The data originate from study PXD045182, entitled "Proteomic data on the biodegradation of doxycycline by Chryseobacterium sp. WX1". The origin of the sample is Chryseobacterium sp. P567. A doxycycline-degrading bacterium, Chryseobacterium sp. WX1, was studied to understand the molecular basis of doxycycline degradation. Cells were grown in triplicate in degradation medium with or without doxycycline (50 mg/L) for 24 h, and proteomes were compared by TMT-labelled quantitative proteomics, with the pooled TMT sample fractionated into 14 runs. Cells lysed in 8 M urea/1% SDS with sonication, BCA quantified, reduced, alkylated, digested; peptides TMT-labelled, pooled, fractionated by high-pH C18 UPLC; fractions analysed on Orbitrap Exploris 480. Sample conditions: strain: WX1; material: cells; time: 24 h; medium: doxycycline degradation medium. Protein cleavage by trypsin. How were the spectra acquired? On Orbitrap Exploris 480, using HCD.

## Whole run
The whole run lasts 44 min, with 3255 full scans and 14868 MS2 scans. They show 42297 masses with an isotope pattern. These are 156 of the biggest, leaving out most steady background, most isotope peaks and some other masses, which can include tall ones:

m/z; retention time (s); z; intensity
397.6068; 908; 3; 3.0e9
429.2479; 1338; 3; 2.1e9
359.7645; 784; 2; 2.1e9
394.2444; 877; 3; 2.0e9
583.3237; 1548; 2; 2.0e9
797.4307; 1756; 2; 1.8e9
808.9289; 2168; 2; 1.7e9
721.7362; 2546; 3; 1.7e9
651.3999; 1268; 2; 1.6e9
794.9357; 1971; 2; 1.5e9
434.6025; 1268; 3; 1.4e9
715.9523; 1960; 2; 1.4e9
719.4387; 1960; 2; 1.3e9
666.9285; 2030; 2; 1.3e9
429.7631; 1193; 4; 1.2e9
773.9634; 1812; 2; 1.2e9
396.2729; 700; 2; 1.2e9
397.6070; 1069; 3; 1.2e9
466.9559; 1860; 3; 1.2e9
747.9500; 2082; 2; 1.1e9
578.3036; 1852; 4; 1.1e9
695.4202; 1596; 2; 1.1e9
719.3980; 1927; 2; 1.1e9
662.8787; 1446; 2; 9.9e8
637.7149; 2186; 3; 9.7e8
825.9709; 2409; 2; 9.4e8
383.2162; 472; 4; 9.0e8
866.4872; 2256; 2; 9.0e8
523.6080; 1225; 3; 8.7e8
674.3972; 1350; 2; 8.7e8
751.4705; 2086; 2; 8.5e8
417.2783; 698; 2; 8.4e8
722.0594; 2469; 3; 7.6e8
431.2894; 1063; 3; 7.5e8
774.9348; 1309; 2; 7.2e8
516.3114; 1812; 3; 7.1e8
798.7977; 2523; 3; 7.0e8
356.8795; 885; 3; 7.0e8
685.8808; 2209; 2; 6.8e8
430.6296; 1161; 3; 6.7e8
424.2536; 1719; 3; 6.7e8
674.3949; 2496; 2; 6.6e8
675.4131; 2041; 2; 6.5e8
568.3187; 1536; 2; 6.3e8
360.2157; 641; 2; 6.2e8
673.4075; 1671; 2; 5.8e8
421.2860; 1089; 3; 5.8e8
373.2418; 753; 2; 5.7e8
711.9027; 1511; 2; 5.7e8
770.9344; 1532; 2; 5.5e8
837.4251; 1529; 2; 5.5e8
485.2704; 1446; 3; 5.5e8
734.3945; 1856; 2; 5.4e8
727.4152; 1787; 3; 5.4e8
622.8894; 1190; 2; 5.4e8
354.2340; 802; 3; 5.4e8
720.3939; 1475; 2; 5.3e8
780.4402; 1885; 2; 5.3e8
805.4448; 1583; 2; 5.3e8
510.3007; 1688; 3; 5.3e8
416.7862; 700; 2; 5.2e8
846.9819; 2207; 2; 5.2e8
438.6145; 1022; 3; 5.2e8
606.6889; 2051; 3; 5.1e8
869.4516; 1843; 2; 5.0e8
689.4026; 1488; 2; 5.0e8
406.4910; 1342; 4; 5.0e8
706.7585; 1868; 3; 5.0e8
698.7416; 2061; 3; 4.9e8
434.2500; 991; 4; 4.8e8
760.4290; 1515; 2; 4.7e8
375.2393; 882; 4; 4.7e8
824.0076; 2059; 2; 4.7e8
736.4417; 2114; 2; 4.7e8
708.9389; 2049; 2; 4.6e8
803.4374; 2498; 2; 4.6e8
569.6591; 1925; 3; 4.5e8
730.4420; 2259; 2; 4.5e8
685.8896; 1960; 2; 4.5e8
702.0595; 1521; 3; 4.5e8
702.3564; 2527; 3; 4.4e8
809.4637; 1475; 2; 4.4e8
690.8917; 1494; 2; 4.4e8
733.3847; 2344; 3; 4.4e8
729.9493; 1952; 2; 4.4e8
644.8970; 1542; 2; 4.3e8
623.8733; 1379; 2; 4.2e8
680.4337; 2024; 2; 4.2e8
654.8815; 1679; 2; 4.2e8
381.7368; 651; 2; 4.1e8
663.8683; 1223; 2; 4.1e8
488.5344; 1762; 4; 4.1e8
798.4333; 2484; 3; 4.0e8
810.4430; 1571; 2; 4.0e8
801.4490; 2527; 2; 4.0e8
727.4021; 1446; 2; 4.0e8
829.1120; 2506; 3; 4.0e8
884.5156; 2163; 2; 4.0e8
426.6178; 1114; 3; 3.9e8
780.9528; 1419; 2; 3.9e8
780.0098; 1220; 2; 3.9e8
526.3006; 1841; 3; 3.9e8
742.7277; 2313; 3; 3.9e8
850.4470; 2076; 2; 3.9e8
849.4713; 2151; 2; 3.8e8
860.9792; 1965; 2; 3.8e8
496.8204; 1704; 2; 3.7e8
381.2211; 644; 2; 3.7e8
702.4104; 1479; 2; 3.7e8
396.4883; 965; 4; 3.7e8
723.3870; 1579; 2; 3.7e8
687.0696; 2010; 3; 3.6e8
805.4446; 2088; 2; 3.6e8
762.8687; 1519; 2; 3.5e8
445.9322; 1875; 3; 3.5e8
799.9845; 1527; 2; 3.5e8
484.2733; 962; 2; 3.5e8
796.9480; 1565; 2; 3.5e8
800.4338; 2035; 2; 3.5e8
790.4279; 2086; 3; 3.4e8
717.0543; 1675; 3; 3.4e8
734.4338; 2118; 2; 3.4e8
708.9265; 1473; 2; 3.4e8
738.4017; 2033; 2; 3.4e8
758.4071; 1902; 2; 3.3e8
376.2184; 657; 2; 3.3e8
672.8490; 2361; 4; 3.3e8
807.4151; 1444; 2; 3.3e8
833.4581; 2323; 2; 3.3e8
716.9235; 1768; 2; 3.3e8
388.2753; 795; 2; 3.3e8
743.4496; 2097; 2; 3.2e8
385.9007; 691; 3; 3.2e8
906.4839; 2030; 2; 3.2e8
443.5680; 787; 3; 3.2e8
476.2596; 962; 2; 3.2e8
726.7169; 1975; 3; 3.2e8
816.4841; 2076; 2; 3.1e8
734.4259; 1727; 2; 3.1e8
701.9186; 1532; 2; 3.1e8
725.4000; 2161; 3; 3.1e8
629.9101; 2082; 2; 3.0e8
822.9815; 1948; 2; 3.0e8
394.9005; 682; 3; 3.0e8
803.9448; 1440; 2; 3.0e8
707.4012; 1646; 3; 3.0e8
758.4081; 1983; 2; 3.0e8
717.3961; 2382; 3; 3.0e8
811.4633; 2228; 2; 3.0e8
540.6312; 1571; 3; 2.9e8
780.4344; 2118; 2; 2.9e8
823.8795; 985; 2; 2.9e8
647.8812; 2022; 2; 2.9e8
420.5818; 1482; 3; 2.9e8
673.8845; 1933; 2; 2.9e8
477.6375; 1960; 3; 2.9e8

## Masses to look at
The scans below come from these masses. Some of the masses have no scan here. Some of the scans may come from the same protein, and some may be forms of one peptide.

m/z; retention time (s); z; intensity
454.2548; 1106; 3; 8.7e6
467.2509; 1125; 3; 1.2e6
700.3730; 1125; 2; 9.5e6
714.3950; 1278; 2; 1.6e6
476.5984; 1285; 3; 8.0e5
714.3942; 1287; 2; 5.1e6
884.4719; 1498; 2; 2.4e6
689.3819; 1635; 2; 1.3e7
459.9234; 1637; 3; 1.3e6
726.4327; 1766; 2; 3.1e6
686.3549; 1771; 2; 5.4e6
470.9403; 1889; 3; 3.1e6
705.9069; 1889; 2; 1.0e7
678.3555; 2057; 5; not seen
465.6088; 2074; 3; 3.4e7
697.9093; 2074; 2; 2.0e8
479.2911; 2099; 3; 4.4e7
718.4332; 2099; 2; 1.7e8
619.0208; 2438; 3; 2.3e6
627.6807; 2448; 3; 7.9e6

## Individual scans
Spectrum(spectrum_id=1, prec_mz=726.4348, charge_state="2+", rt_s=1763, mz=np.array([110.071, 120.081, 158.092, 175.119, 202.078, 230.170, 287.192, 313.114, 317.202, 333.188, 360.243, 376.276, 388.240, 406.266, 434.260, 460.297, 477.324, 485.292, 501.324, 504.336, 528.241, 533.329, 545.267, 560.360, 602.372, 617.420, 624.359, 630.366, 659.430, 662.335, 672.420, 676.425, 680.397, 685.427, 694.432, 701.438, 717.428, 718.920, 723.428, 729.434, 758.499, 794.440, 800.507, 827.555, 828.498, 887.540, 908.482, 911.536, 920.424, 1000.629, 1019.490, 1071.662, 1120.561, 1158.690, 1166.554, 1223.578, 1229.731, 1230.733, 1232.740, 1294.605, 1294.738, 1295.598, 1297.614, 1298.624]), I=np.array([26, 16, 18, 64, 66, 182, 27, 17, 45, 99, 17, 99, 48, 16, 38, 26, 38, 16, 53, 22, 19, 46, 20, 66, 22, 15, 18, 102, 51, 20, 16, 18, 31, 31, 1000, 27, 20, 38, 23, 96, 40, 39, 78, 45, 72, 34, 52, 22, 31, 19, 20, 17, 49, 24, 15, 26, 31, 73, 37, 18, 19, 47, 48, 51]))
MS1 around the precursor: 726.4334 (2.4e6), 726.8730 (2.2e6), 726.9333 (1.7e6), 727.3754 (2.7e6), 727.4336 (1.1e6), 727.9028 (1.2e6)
Fragment matches:
* 376.276 = y(1)
* 477.324 = y(2)
* 624.359 = y(3)
* 723.428 = y(4)
* 317.202 = b(1)
* 388.240 = b(2)
* 501.324 = b(3)
* 630.366 = b(4)
* 729.434 = b(5)
* 828.498 = b(6)
* 460.297 = y(2)-NH3
* 560.360 = y(3)-CH4SO
* 659.430 = y(4)-CH4SO
* 758.499 = y(5)-CH4SO
* 887.540 = y(6)-CH4SO
* 1000.629 = y(7)-CH4SO
* 1071.662 = y(8)-CH4SO
* 911.536 = b(7)-CH4SO
* 360.243 = a(2)
* 602.372 = a(4)
* 701.438 = a(5)
* 800.507 = a(6)
* 694.432 = precursor-CH4SO^2
* 717.428 = precursor-H2O^2
* 230.170 = intact tag
Possible identities:
  (+229.16)-SALEVVM(+15.99)TK(+229.16) (prob. 90%)
Source protein: DNA gyrase subunit B (gyrB, A0A411DLW2, Chryseobacterium indologenes)

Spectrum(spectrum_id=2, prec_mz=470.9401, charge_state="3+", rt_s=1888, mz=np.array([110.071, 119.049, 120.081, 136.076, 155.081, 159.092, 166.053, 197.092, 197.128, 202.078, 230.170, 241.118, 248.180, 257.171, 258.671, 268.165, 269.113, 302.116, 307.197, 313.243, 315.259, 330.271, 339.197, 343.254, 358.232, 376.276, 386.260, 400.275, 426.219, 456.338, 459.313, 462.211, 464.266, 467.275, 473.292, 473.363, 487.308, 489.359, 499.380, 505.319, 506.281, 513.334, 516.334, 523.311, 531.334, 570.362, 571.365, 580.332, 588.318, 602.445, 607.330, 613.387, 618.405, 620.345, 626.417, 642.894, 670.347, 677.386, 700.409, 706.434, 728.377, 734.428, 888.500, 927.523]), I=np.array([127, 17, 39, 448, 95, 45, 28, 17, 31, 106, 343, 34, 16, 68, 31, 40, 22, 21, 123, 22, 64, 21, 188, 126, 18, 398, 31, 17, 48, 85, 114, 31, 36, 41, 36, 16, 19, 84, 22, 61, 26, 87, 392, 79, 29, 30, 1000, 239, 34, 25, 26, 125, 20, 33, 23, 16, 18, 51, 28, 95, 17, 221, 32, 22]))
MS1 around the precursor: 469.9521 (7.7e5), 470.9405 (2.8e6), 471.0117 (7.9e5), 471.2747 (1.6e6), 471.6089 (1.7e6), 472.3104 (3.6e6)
Fragment matches:
* 376.276 = y(1)
* 523.311 = y(2)
* 580.332 = y(3)
* 677.386 = y(4)
* 339.197 = y(4)^2
* 343.254 = b(1)
* 456.338 = b(2)
* 571.365 = b(3)
* 734.428 = b(4)
* 888.500 = b(6)
* 459.313 = y(2)-CH4SO
* 506.281 = y(2)-NH3
* 516.334 = y(3)-CH4SO
* 613.387 = y(4)-CH4SO
* 307.197 = y(4)-CH4SO^2
* 315.259 = a(1)
* 706.434 = a(4)
* 155.081 = internal PG
* 302.116 = internal PGM(+15.99)
* 136.076 = Y immonium
* 230.170 = intact tag
Possible identities:
  (+229.16)-ILDYPGM(+15.99)K(+229.16) (prob. 99%)
Source protein: DinB family protein (EU348_09760, A0A411DM56, Chryseobacterium indologenes)

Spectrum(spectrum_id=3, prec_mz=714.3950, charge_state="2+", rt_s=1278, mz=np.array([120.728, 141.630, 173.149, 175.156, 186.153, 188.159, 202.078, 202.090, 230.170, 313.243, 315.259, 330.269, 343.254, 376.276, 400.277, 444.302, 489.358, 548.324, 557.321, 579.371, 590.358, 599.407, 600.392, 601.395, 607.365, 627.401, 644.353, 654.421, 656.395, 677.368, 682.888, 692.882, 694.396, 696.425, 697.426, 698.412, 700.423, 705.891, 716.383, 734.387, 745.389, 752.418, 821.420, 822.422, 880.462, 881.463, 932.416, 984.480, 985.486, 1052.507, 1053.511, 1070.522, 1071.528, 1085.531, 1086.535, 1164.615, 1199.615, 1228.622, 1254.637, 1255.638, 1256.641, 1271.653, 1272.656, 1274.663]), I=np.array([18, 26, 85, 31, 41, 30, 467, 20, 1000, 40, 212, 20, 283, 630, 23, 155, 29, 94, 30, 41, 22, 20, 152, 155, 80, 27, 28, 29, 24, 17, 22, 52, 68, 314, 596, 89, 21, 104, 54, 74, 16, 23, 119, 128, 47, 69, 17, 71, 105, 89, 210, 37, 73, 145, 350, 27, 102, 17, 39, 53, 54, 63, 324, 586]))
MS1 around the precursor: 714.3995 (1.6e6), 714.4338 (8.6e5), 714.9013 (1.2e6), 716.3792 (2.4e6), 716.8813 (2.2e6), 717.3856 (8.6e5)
Fragment matches:
* 376.276 = y(1)
* 548.324 = y(3)
* 677.368 = y(4)
* 734.387 = y(5)
* 821.420 = y(6)
* 984.480 = y(7)
* 1085.531 = y(8)
* 343.254 = b(1)
* 444.302 = b(2)
* 607.365 = b(3)
* 694.396 = b(4)
* 880.462 = b(6)
* 1052.507 = b(8)
* 716.383 = y(5)-H2O
* 315.259 = a(1)
* 579.371 = a(3)
* 230.170 = intact tag
Possible identities:
  (+229.16)-ITYSGEGDK(+229.16) (prob. 99%)
Source protein: Polyketide cyclase / dehydrase and lipid transport (AOB46_20560, A0A0N0IU83, Chryseobacterium indologenes)

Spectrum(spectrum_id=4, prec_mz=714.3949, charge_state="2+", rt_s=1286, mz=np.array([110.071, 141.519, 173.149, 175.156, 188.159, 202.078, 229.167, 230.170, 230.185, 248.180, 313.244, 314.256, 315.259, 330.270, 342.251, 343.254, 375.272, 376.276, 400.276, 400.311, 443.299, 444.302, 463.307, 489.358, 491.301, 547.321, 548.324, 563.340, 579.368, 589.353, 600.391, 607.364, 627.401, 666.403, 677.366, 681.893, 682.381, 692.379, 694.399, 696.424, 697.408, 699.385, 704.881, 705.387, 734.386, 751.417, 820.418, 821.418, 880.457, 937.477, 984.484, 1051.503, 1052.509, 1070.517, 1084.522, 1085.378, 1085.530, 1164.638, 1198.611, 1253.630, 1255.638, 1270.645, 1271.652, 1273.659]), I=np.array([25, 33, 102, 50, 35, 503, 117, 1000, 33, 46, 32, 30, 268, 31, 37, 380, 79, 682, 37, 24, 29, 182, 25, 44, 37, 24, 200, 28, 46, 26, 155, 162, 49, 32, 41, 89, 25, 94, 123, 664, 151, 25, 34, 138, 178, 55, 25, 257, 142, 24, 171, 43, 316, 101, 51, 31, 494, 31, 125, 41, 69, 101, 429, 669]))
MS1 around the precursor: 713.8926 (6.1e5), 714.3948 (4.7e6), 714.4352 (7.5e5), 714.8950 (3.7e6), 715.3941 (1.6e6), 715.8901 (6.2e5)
Same precursor as scan 3 and at about the same time. The peaks in common include that scan's b(8), y(1), y(3), y(4), y(5), y(6), y(7) and y(8).
Fragment matches:
* 376.276 = y(1)
* 491.301 = y(2)
* 548.324 = y(3)
* 677.366 = y(4)
* 734.386 = y(5)
* 821.418 = y(6)
* 984.484 = y(7)
* 1085.530 = y(8)
* 343.254 = b(1)
* 444.302 = b(2)
* 607.364 = b(3)
* 694.399 = b(4)
* 751.417 = b(5)
* 880.457 = b(6)
* 937.477 = b(7)
* 1052.509 = b(8)
* 589.353 = b(3)-H2O
* 315.259 = a(1)
* 579.368 = a(3)
* 666.403 = a(4)
* 705.387 = precursor-H2O^2
* 230.170 = intact tag
Possible identities:
  (+229.16)-ITYSGEGDK(+229.16) (prob. 99%)
Source protein: Polyketide cyclase / dehydrase and lipid transport (AOB46_20560, A0A0N0IU83, Chryseobacterium indologenes)

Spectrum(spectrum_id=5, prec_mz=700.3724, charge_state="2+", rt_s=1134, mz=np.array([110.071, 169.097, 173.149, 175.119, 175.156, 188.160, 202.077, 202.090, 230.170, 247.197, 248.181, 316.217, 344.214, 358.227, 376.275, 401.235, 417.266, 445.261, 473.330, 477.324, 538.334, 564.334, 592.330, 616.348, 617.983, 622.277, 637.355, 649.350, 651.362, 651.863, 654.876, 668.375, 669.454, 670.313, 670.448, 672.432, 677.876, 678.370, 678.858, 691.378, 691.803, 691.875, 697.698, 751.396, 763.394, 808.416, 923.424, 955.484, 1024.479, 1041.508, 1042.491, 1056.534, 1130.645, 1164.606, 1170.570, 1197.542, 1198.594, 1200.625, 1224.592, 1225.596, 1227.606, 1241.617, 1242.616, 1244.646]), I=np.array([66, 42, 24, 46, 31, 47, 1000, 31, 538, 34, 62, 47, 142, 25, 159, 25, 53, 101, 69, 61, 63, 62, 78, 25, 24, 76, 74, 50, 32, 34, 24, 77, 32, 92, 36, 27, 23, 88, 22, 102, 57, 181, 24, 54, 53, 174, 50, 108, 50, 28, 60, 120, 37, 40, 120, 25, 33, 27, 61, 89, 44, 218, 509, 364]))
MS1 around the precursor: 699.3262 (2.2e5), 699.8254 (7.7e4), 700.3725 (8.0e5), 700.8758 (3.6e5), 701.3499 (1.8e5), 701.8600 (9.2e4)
Fragment matches:
* 376.275 = y(1)
* 477.324 = y(2)
* 637.355 = y(3)
* 751.396 = y(4)
* 808.416 = y(5)
* 955.484 = y(6)
* 1056.534 = y(7)
* 344.214 = b(1)
* 445.261 = b(2)
* 592.330 = b(3)
* 649.350 = b(4)
* 763.394 = b(5)
* 923.424 = b(6)
* 1024.479 = b(7)
* 316.217 = a(1)
* 417.266 = a(2)
* 564.334 = a(3)
* 230.170 = intact tag
Possible identities:
  (+229.16)-NTFGNC(+57.02)TK(+229.16) (prob. 99%)
Source protein: DUF4280 domain-containing protein (AOB46_03930, A0A0N0IYH1, Chryseobacterium indologenes)

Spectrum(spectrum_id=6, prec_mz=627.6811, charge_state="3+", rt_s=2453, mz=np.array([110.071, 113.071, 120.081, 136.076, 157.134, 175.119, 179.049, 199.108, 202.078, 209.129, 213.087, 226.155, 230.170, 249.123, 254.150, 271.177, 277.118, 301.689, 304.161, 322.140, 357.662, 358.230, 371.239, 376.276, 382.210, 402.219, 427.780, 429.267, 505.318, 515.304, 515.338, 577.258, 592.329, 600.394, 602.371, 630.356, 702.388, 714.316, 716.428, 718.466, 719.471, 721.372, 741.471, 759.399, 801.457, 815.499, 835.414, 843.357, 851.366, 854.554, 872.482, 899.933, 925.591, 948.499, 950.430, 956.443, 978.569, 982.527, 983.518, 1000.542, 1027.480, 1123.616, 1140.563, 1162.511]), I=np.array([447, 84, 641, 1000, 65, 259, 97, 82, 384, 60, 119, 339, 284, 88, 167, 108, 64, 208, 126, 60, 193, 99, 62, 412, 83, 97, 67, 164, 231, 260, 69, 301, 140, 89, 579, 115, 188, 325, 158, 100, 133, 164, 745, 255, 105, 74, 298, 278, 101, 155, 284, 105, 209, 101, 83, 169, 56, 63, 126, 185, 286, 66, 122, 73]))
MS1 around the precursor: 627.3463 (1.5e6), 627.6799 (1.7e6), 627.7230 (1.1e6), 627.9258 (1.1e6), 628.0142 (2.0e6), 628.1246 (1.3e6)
Fragment matches:
* 175.119 = y(1)
* 304.161 = y(2)
* 577.258 = y(5)
* 714.316 = y(6)
* 357.662 = y(6)^2
* 843.357 = y(7)
* 956.443 = y(8)
* 1027.480 = y(9)
* 1140.563 = y(10)
* 402.219 = b(2)
* 515.304 = b(3)
* 741.471 = b(5)
* 854.554 = b(6)
* 925.591 = b(7)
* 110.071 = H immonium
* 230.170 = intact tag
Possible identities:
  (+229.16)-GDLIIIAIEHGSEER (prob. 99%)
Source protein: Alpha/beta hydrolase (EU348_07520, A0A411DU26, Chryseobacterium indologenes)

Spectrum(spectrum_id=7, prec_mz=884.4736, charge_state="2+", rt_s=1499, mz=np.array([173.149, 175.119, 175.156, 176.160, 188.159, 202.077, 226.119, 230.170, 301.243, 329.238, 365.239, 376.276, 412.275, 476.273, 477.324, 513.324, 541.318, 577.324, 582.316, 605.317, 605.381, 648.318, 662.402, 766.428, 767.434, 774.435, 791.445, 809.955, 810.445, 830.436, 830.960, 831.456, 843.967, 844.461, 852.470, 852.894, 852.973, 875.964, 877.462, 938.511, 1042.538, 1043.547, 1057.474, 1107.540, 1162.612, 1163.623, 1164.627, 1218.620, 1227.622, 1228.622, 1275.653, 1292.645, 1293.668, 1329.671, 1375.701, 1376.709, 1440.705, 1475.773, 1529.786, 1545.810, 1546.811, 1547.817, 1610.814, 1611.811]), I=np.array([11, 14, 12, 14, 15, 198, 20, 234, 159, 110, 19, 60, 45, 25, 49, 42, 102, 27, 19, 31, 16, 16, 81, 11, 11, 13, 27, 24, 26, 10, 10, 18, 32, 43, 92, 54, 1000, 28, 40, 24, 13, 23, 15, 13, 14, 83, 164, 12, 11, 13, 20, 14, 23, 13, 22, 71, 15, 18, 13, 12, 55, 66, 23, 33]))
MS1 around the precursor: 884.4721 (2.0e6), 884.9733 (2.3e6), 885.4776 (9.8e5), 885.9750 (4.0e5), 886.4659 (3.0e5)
Fragment matches:
* 376.276 = y(1)
* 477.324 = y(2)
* 605.381 = y(3)
* 662.402 = y(4)
* 791.445 = y(5)
* 938.511 = y(6)
* 1163.623 = y(8)
* 582.316 = y(8)^2
* 329.238 = b(1)
* 476.273 = b(2)
* 605.317 = b(3)
* 1375.701 = y(10)-CH4SO
* 412.275 = b(2)-CH4SO
* 541.318 = b(3)-CH4SO
* 766.428 = b(5)-CH4SO
* 1042.538 = b(7)-CH4SO
* 1227.622 = b(9)-CH4SO
* 301.243 = a(1)
* 577.324 = a(3)
* 852.470 = precursor-CH4SO^2
* 875.964 = precursor-NH3^2
* 230.170 = intact tag
* 1228.622 = b(9)-CH4SO isotope
Possible identities:
  (+229.16)-VM(+15.99)EPQFEGQTK(+229.16) (prob. 99%)
Source protein: DNA gyrase subunit B (gyrB, A0A411DLW2, Chryseobacterium indologenes)

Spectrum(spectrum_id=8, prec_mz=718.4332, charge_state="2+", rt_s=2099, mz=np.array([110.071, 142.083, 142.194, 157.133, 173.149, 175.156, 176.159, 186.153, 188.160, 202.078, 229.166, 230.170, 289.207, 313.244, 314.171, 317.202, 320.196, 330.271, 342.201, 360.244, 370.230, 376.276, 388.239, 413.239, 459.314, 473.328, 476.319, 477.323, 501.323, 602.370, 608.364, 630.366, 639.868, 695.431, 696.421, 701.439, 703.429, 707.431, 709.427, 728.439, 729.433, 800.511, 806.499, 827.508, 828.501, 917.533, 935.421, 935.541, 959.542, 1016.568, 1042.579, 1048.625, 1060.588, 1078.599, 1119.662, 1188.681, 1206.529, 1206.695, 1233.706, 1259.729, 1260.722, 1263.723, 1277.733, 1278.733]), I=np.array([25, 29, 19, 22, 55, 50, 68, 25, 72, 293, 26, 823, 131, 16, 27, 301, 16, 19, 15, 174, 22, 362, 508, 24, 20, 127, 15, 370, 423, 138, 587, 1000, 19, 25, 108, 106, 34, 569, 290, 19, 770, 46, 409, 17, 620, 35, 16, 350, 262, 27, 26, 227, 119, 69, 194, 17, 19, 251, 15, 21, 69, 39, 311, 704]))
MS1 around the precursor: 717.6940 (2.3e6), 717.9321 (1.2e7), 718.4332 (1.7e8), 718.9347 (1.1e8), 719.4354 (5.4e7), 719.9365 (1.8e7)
Compared with scan 1, this peptide measures about 16.00 Da lighter. Recurring here: that scan's b(1), b(2), b(3), b(4), b(5), b(6), y(1) and y(2). Moved by the same mass: scan 1's y(3) to 608.364, y(4) to 707.431.
Fragment matches:
* 376.276 = y(1)
* 477.323 = y(2)
* 608.364 = y(3)
* 707.431 = y(4)
* 806.499 = y(5)
* 935.541 = y(6)
* 1048.625 = y(7)
* 1119.662 = y(8)
* 317.202 = b(1)
* 388.239 = b(2)
* 501.323 = b(3)
* 630.366 = b(4)
* 729.433 = b(5)
* 828.501 = b(6)
* 959.542 = b(7)
* 1060.588 = b(8)
* 459.314 = y(2)-H2O
* 917.533 = y(6)-H2O
* 370.230 = b(2)-H2O
* 1042.579 = b(8)-H2O
* 289.207 = a(1)
* 360.244 = a(2)
* 473.328 = a(3)
* 602.370 = a(4)
* 701.439 = a(5)
* 800.511 = a(6)
* 709.427 = precursor-H2O^2
* 314.171 = internal ALE
* 342.201 = internal LEV
* 413.239 = internal ALEV
* 230.170 = intact tag
Possible identities:
  (+229.16)-SALEVVMTK(+229.16) (prob. 99%)
Source protein: DNA gyrase subunit B (gyrB, A0A411DLW2, Chryseobacterium indologenes)

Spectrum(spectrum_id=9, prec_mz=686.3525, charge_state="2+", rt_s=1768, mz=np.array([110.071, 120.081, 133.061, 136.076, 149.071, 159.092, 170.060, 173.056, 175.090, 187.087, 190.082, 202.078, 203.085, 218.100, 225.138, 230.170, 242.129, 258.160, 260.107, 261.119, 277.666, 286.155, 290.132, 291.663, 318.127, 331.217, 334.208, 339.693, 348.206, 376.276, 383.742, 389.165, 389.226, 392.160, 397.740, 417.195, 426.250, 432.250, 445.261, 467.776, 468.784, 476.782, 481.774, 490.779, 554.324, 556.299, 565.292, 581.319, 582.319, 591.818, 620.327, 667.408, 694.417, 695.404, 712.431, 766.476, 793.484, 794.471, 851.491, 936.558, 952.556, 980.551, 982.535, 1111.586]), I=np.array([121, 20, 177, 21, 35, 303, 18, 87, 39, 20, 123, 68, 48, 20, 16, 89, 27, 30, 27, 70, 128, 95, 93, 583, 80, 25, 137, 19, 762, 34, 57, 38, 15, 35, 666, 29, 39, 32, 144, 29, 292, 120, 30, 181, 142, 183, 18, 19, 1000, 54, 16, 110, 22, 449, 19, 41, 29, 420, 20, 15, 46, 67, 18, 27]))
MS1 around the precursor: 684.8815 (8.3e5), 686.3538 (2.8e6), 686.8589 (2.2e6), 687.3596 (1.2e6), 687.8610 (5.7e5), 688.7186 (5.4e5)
Fragment matches:
* 133.061 = y(1)
* 190.082 = y(2)
* 261.119 = y(3)
* 392.160 = y(4)
* 331.217 = b(1)
* 445.261 = b(2)
* 582.319 = b(3)
* 695.404 = b(4)
* 794.471 = b(5)
* 397.740 = b(5)^2
* 980.551 = b(6)
* 490.779 = b(6)^2
* 1111.586 = b(7)
* 556.299 = b(7)^2
* 591.818 = b(8)^2
* 620.327 = b(9)^2
* 173.056 = y(2)-NH3
* 565.292 = b(3)-NH3
* 389.226 = b(5)-NH3^2
* 481.774 = b(6)-H2O^2
* 554.324 = a(3)
* 667.408 = a(4)
* 766.476 = a(5)
* 952.556 = a(6)
* 175.090 = internal MA-CO
* 203.085 = internal MA
* 258.160 = internal VW-CO
* 260.107 = internal MAG
* 286.155 = internal VW
* 290.132 = internal WM-CO
* 318.127 = internal WM
* 389.165 = internal WMA
* 417.195 = internal VWM
* 110.071 = H immonium
* 159.092 = W immonium
* 230.170 = intact tag
Possible identities:
  (+229.16)-TNHIVWMAGN (prob. 99%)
Source protein: DinB family protein (EU348_09760, A0A411DM56, Chryseobacterium indologenes)

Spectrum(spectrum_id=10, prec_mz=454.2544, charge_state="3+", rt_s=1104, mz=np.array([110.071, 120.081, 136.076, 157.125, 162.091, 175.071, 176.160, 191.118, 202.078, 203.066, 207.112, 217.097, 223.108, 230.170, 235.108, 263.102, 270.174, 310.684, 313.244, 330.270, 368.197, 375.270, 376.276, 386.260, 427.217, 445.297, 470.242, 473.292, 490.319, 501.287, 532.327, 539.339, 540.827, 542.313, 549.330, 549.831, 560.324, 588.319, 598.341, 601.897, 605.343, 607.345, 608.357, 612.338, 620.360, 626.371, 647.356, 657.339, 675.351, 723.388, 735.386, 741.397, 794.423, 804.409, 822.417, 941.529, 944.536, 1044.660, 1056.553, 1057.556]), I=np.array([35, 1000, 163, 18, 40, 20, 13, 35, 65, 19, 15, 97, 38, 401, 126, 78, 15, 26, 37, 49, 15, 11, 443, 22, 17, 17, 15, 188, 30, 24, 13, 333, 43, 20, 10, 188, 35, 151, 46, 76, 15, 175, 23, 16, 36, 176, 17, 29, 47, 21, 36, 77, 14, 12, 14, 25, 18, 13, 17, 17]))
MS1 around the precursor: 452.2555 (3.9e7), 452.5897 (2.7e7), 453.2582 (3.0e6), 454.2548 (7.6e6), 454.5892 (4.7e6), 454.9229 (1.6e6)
Fragment matches:
* 376.276 = y(1)
* 539.339 = y(2)
* 270.174 = y(2)^2
* 626.371 = y(3)
* 741.397 = y(4)
* 549.831 = y(5)^2
* 607.345 = y(6)^2
* 263.102 = b(2)
* 620.360 = b(3)
* 310.684 = b(3)^2
* 735.386 = b(4)
* 368.197 = b(4)^2
* 822.417 = b(5)
* 608.357 = y(3)-H2O
* 723.388 = y(4)-H2O
* 540.827 = y(5)-H2O^2
* 598.341 = y(6)-H2O^2
* 804.409 = b(5)-H2O
* 235.108 = a(2)
* 794.423 = a(5)
* 175.071 = internal DS-CO
* 203.066 = internal DS
* 445.297 = internal DK(+229.16)-CO
* 473.292 = internal DK(+229.16)
* 542.313 = internal K(+229.16)DS-H2O
* 560.324 = internal K(+229.16)DS
* 588.319 = internal DK(+229.16)D
* 675.351 = internal DK(+229.16)DS
* 120.081 = F immonium
* 136.076 = Y immonium
* 230.170 = intact tag
Possible identities:
  FDK(+229.16)DSYK(+229.16) (prob. 99%)
Source protein: DNA gyrase subunit B (gyrB, A0A411DLW2, Chryseobacterium indologenes)

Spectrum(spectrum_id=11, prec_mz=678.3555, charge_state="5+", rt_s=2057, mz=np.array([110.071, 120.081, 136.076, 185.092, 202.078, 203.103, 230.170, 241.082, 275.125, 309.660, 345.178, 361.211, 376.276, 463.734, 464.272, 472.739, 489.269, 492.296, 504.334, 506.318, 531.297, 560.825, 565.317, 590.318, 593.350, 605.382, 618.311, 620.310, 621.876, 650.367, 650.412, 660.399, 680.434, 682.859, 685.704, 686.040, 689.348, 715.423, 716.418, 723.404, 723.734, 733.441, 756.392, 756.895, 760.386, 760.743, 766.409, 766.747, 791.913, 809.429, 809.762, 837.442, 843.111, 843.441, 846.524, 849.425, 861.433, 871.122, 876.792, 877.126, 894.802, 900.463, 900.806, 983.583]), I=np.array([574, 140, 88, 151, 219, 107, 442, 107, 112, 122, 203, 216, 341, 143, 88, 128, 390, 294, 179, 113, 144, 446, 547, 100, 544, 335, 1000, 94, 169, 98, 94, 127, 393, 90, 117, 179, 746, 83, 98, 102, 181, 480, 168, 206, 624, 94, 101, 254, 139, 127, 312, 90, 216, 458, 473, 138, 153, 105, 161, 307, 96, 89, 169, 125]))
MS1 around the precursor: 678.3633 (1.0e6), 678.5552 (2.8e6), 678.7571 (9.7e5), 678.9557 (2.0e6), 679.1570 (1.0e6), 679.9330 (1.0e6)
Fragment matches: -
Possible identities: not identified

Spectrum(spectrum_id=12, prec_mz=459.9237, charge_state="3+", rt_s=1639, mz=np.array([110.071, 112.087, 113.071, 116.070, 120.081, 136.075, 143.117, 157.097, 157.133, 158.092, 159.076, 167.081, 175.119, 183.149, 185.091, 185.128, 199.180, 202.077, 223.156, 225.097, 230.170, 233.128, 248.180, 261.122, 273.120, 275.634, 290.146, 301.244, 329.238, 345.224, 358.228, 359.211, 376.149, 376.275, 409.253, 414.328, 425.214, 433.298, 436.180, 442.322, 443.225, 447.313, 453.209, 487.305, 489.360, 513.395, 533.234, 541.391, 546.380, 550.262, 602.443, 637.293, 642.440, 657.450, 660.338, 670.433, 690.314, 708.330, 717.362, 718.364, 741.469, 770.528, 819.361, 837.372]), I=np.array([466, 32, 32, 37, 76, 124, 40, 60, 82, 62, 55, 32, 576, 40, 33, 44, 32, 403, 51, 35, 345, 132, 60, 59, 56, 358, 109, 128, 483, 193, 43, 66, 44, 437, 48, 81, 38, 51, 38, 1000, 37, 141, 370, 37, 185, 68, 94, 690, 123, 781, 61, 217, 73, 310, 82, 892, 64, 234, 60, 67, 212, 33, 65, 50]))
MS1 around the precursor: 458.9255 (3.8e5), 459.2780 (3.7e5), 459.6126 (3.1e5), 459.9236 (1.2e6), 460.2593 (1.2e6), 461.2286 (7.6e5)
Fragment matches:
* 175.119 = y(1)
* 290.146 = y(2)
* 453.209 = y(3)
* 550.262 = y(4)
* 275.634 = y(4)^2
* 637.293 = y(5)
* 708.330 = y(6)
* 837.372 = y(7)
* 329.238 = b(1)
* 442.322 = b(2)
* 541.391 = b(3)
* 670.433 = b(4)
* 741.469 = b(5)
* 158.092 = y(1)-NH3
* 273.120 = y(2)-NH3
* 436.180 = y(3)-NH3
* 533.234 = y(4)-NH3
* 690.314 = y(6)-H2O
* 819.361 = y(7)-H2O
* 301.244 = a(1)
* 414.328 = a(2)
* 513.395 = a(3)
* 642.440 = a(4)
* 157.097 = internal SP-CO
* 159.076 = internal AS
* 167.081 = internal SP-H2O
* 185.091 = internal SP
* 233.128 = internal PY-CO
* 261.122 = internal PY
* 376.149 = internal PYD
* 112.087 = R-NH3 immonium
* 136.075 = Y immonium
* 230.170 = intact tag
Possible identities:
  (+229.16)-VLVEASPYDR (prob. 99%)
Source protein: NADAR family protein (EU348_19255, A0A411DS55, Chryseobacterium indologenes)

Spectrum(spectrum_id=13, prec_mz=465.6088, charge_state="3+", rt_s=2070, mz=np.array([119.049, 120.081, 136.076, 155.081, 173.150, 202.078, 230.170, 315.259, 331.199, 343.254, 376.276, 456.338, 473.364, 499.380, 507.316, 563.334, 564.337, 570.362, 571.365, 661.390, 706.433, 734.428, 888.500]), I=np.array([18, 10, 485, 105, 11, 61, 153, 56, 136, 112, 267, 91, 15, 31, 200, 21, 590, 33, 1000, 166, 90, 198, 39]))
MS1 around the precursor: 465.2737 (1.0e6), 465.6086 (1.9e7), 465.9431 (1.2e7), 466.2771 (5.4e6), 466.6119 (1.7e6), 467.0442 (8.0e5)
Relative to scan 2, the neutral mass is about 15.99 Da lighter. The peaks in common include that scan's b(1), b(2), b(3), b(4), b(6) and y(1). Moved by the same mass, divided by the ion's charge: scan 2's y(2) to 507.316, y(3) to 564.337, y(4) to 661.390, y(4)^2 to 331.199.
Fragment matches:
* 376.276 = y(1)
* 507.316 = y(2)
* 564.337 = y(3)
* 661.390 = y(4)
* 331.199 = y(4)^2
* 343.254 = b(1)
* 456.338 = b(2)
* 571.365 = b(3)
* 734.428 = b(4)
* 888.500 = b(6)
* 315.259 = a(1)
* 706.433 = a(4)
* 155.081 = internal PG
* 136.076 = Y immonium
* 230.170 = intact tag
Possible identities:
  (+229.16)-ILDYPGMK(+229.16) (prob. 99%)
Source protein: DinB family protein (EU348_09760, A0A411DM56, Chryseobacterium indologenes)

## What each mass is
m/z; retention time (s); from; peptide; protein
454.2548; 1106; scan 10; FDK(+229.16)DSYK(+229.16); gyrB
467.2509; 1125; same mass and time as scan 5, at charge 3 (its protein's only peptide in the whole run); (+229.16)-NTFGNC(+57.02)TK(+229.16); DUF4280 domain-containing protein (A0A0N0IYH1) (rests on one peptide)
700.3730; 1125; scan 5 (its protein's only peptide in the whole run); (+229.16)-NTFGNC(+57.02)TK(+229.16); DUF4280 domain-containing protein (A0A0N0IYH1) (rests on one peptide)
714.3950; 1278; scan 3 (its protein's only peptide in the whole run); (+229.16)-ITYSGEGDK(+229.16); Polyketide cyclase / dehydrase and lipid transport (A0A0N0IU83) (rests on one peptide)
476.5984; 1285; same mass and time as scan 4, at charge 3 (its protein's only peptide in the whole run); (+229.16)-ITYSGEGDK(+229.16); Polyketide cyclase / dehydrase and lipid transport (A0A0N0IU83) (rests on one peptide)
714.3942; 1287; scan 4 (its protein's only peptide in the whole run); (+229.16)-ITYSGEGDK(+229.16); Polyketide cyclase / dehydrase and lipid transport (A0A0N0IU83) (rests on one peptide)
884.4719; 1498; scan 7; (+229.16)-VM(+15.99)EPQFEGQTK(+229.16); gyrB
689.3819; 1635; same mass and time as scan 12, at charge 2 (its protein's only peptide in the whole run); (+229.16)-VLVEASPYDR; NADAR family protein (A0A411DS55) (rests on one peptide)
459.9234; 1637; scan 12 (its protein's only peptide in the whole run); (+229.16)-VLVEASPYDR; NADAR family protein (A0A411DS55) (rests on one peptide)
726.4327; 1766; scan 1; (+229.16)-SALEVVM(+15.99)TK(+229.16); gyrB
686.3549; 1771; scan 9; (+229.16)-TNHIVWMAGN; DinB family protein (A0A411DM56)
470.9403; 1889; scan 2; (+229.16)-ILDYPGM(+15.99)K(+229.16); DinB family protein (A0A411DM56)
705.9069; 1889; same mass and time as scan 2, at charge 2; (+229.16)-ILDYPGM(+15.99)K(+229.16); DinB family protein (A0A411DM56)
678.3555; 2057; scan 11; unknown; -
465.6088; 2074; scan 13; (+229.16)-ILDYPGMK(+229.16); DinB family protein (A0A411DM56)
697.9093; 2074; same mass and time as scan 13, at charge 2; (+229.16)-ILDYPGMK(+229.16); DinB family protein (A0A411DM56)
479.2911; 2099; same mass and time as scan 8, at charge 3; (+229.16)-SALEVVMTK(+229.16); gyrB
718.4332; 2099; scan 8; (+229.16)-SALEVVMTK(+229.16); gyrB
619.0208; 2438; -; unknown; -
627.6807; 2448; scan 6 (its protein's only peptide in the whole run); (+229.16)-GDLIIIAIEHGSEER; Alpha/beta hydrolase (A0A411DU26) (rests on one peptide)

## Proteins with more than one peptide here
- Scans 1, 7, 8 and 10: 3 peptides of DNA gyrase subunit B (gyrB, A0A411DLW2, Chryseobacterium indologenes). These scans cover residues 89-97, 104-110 and 332-342 of its 644 residues.
- Scans 2, 9 and 13: 2 peptides of DinB family protein (EU348_09760, A0A411DM56, Chryseobacterium indologenes). These scans cover residues 43-52 and 158-165 of its 174 residues.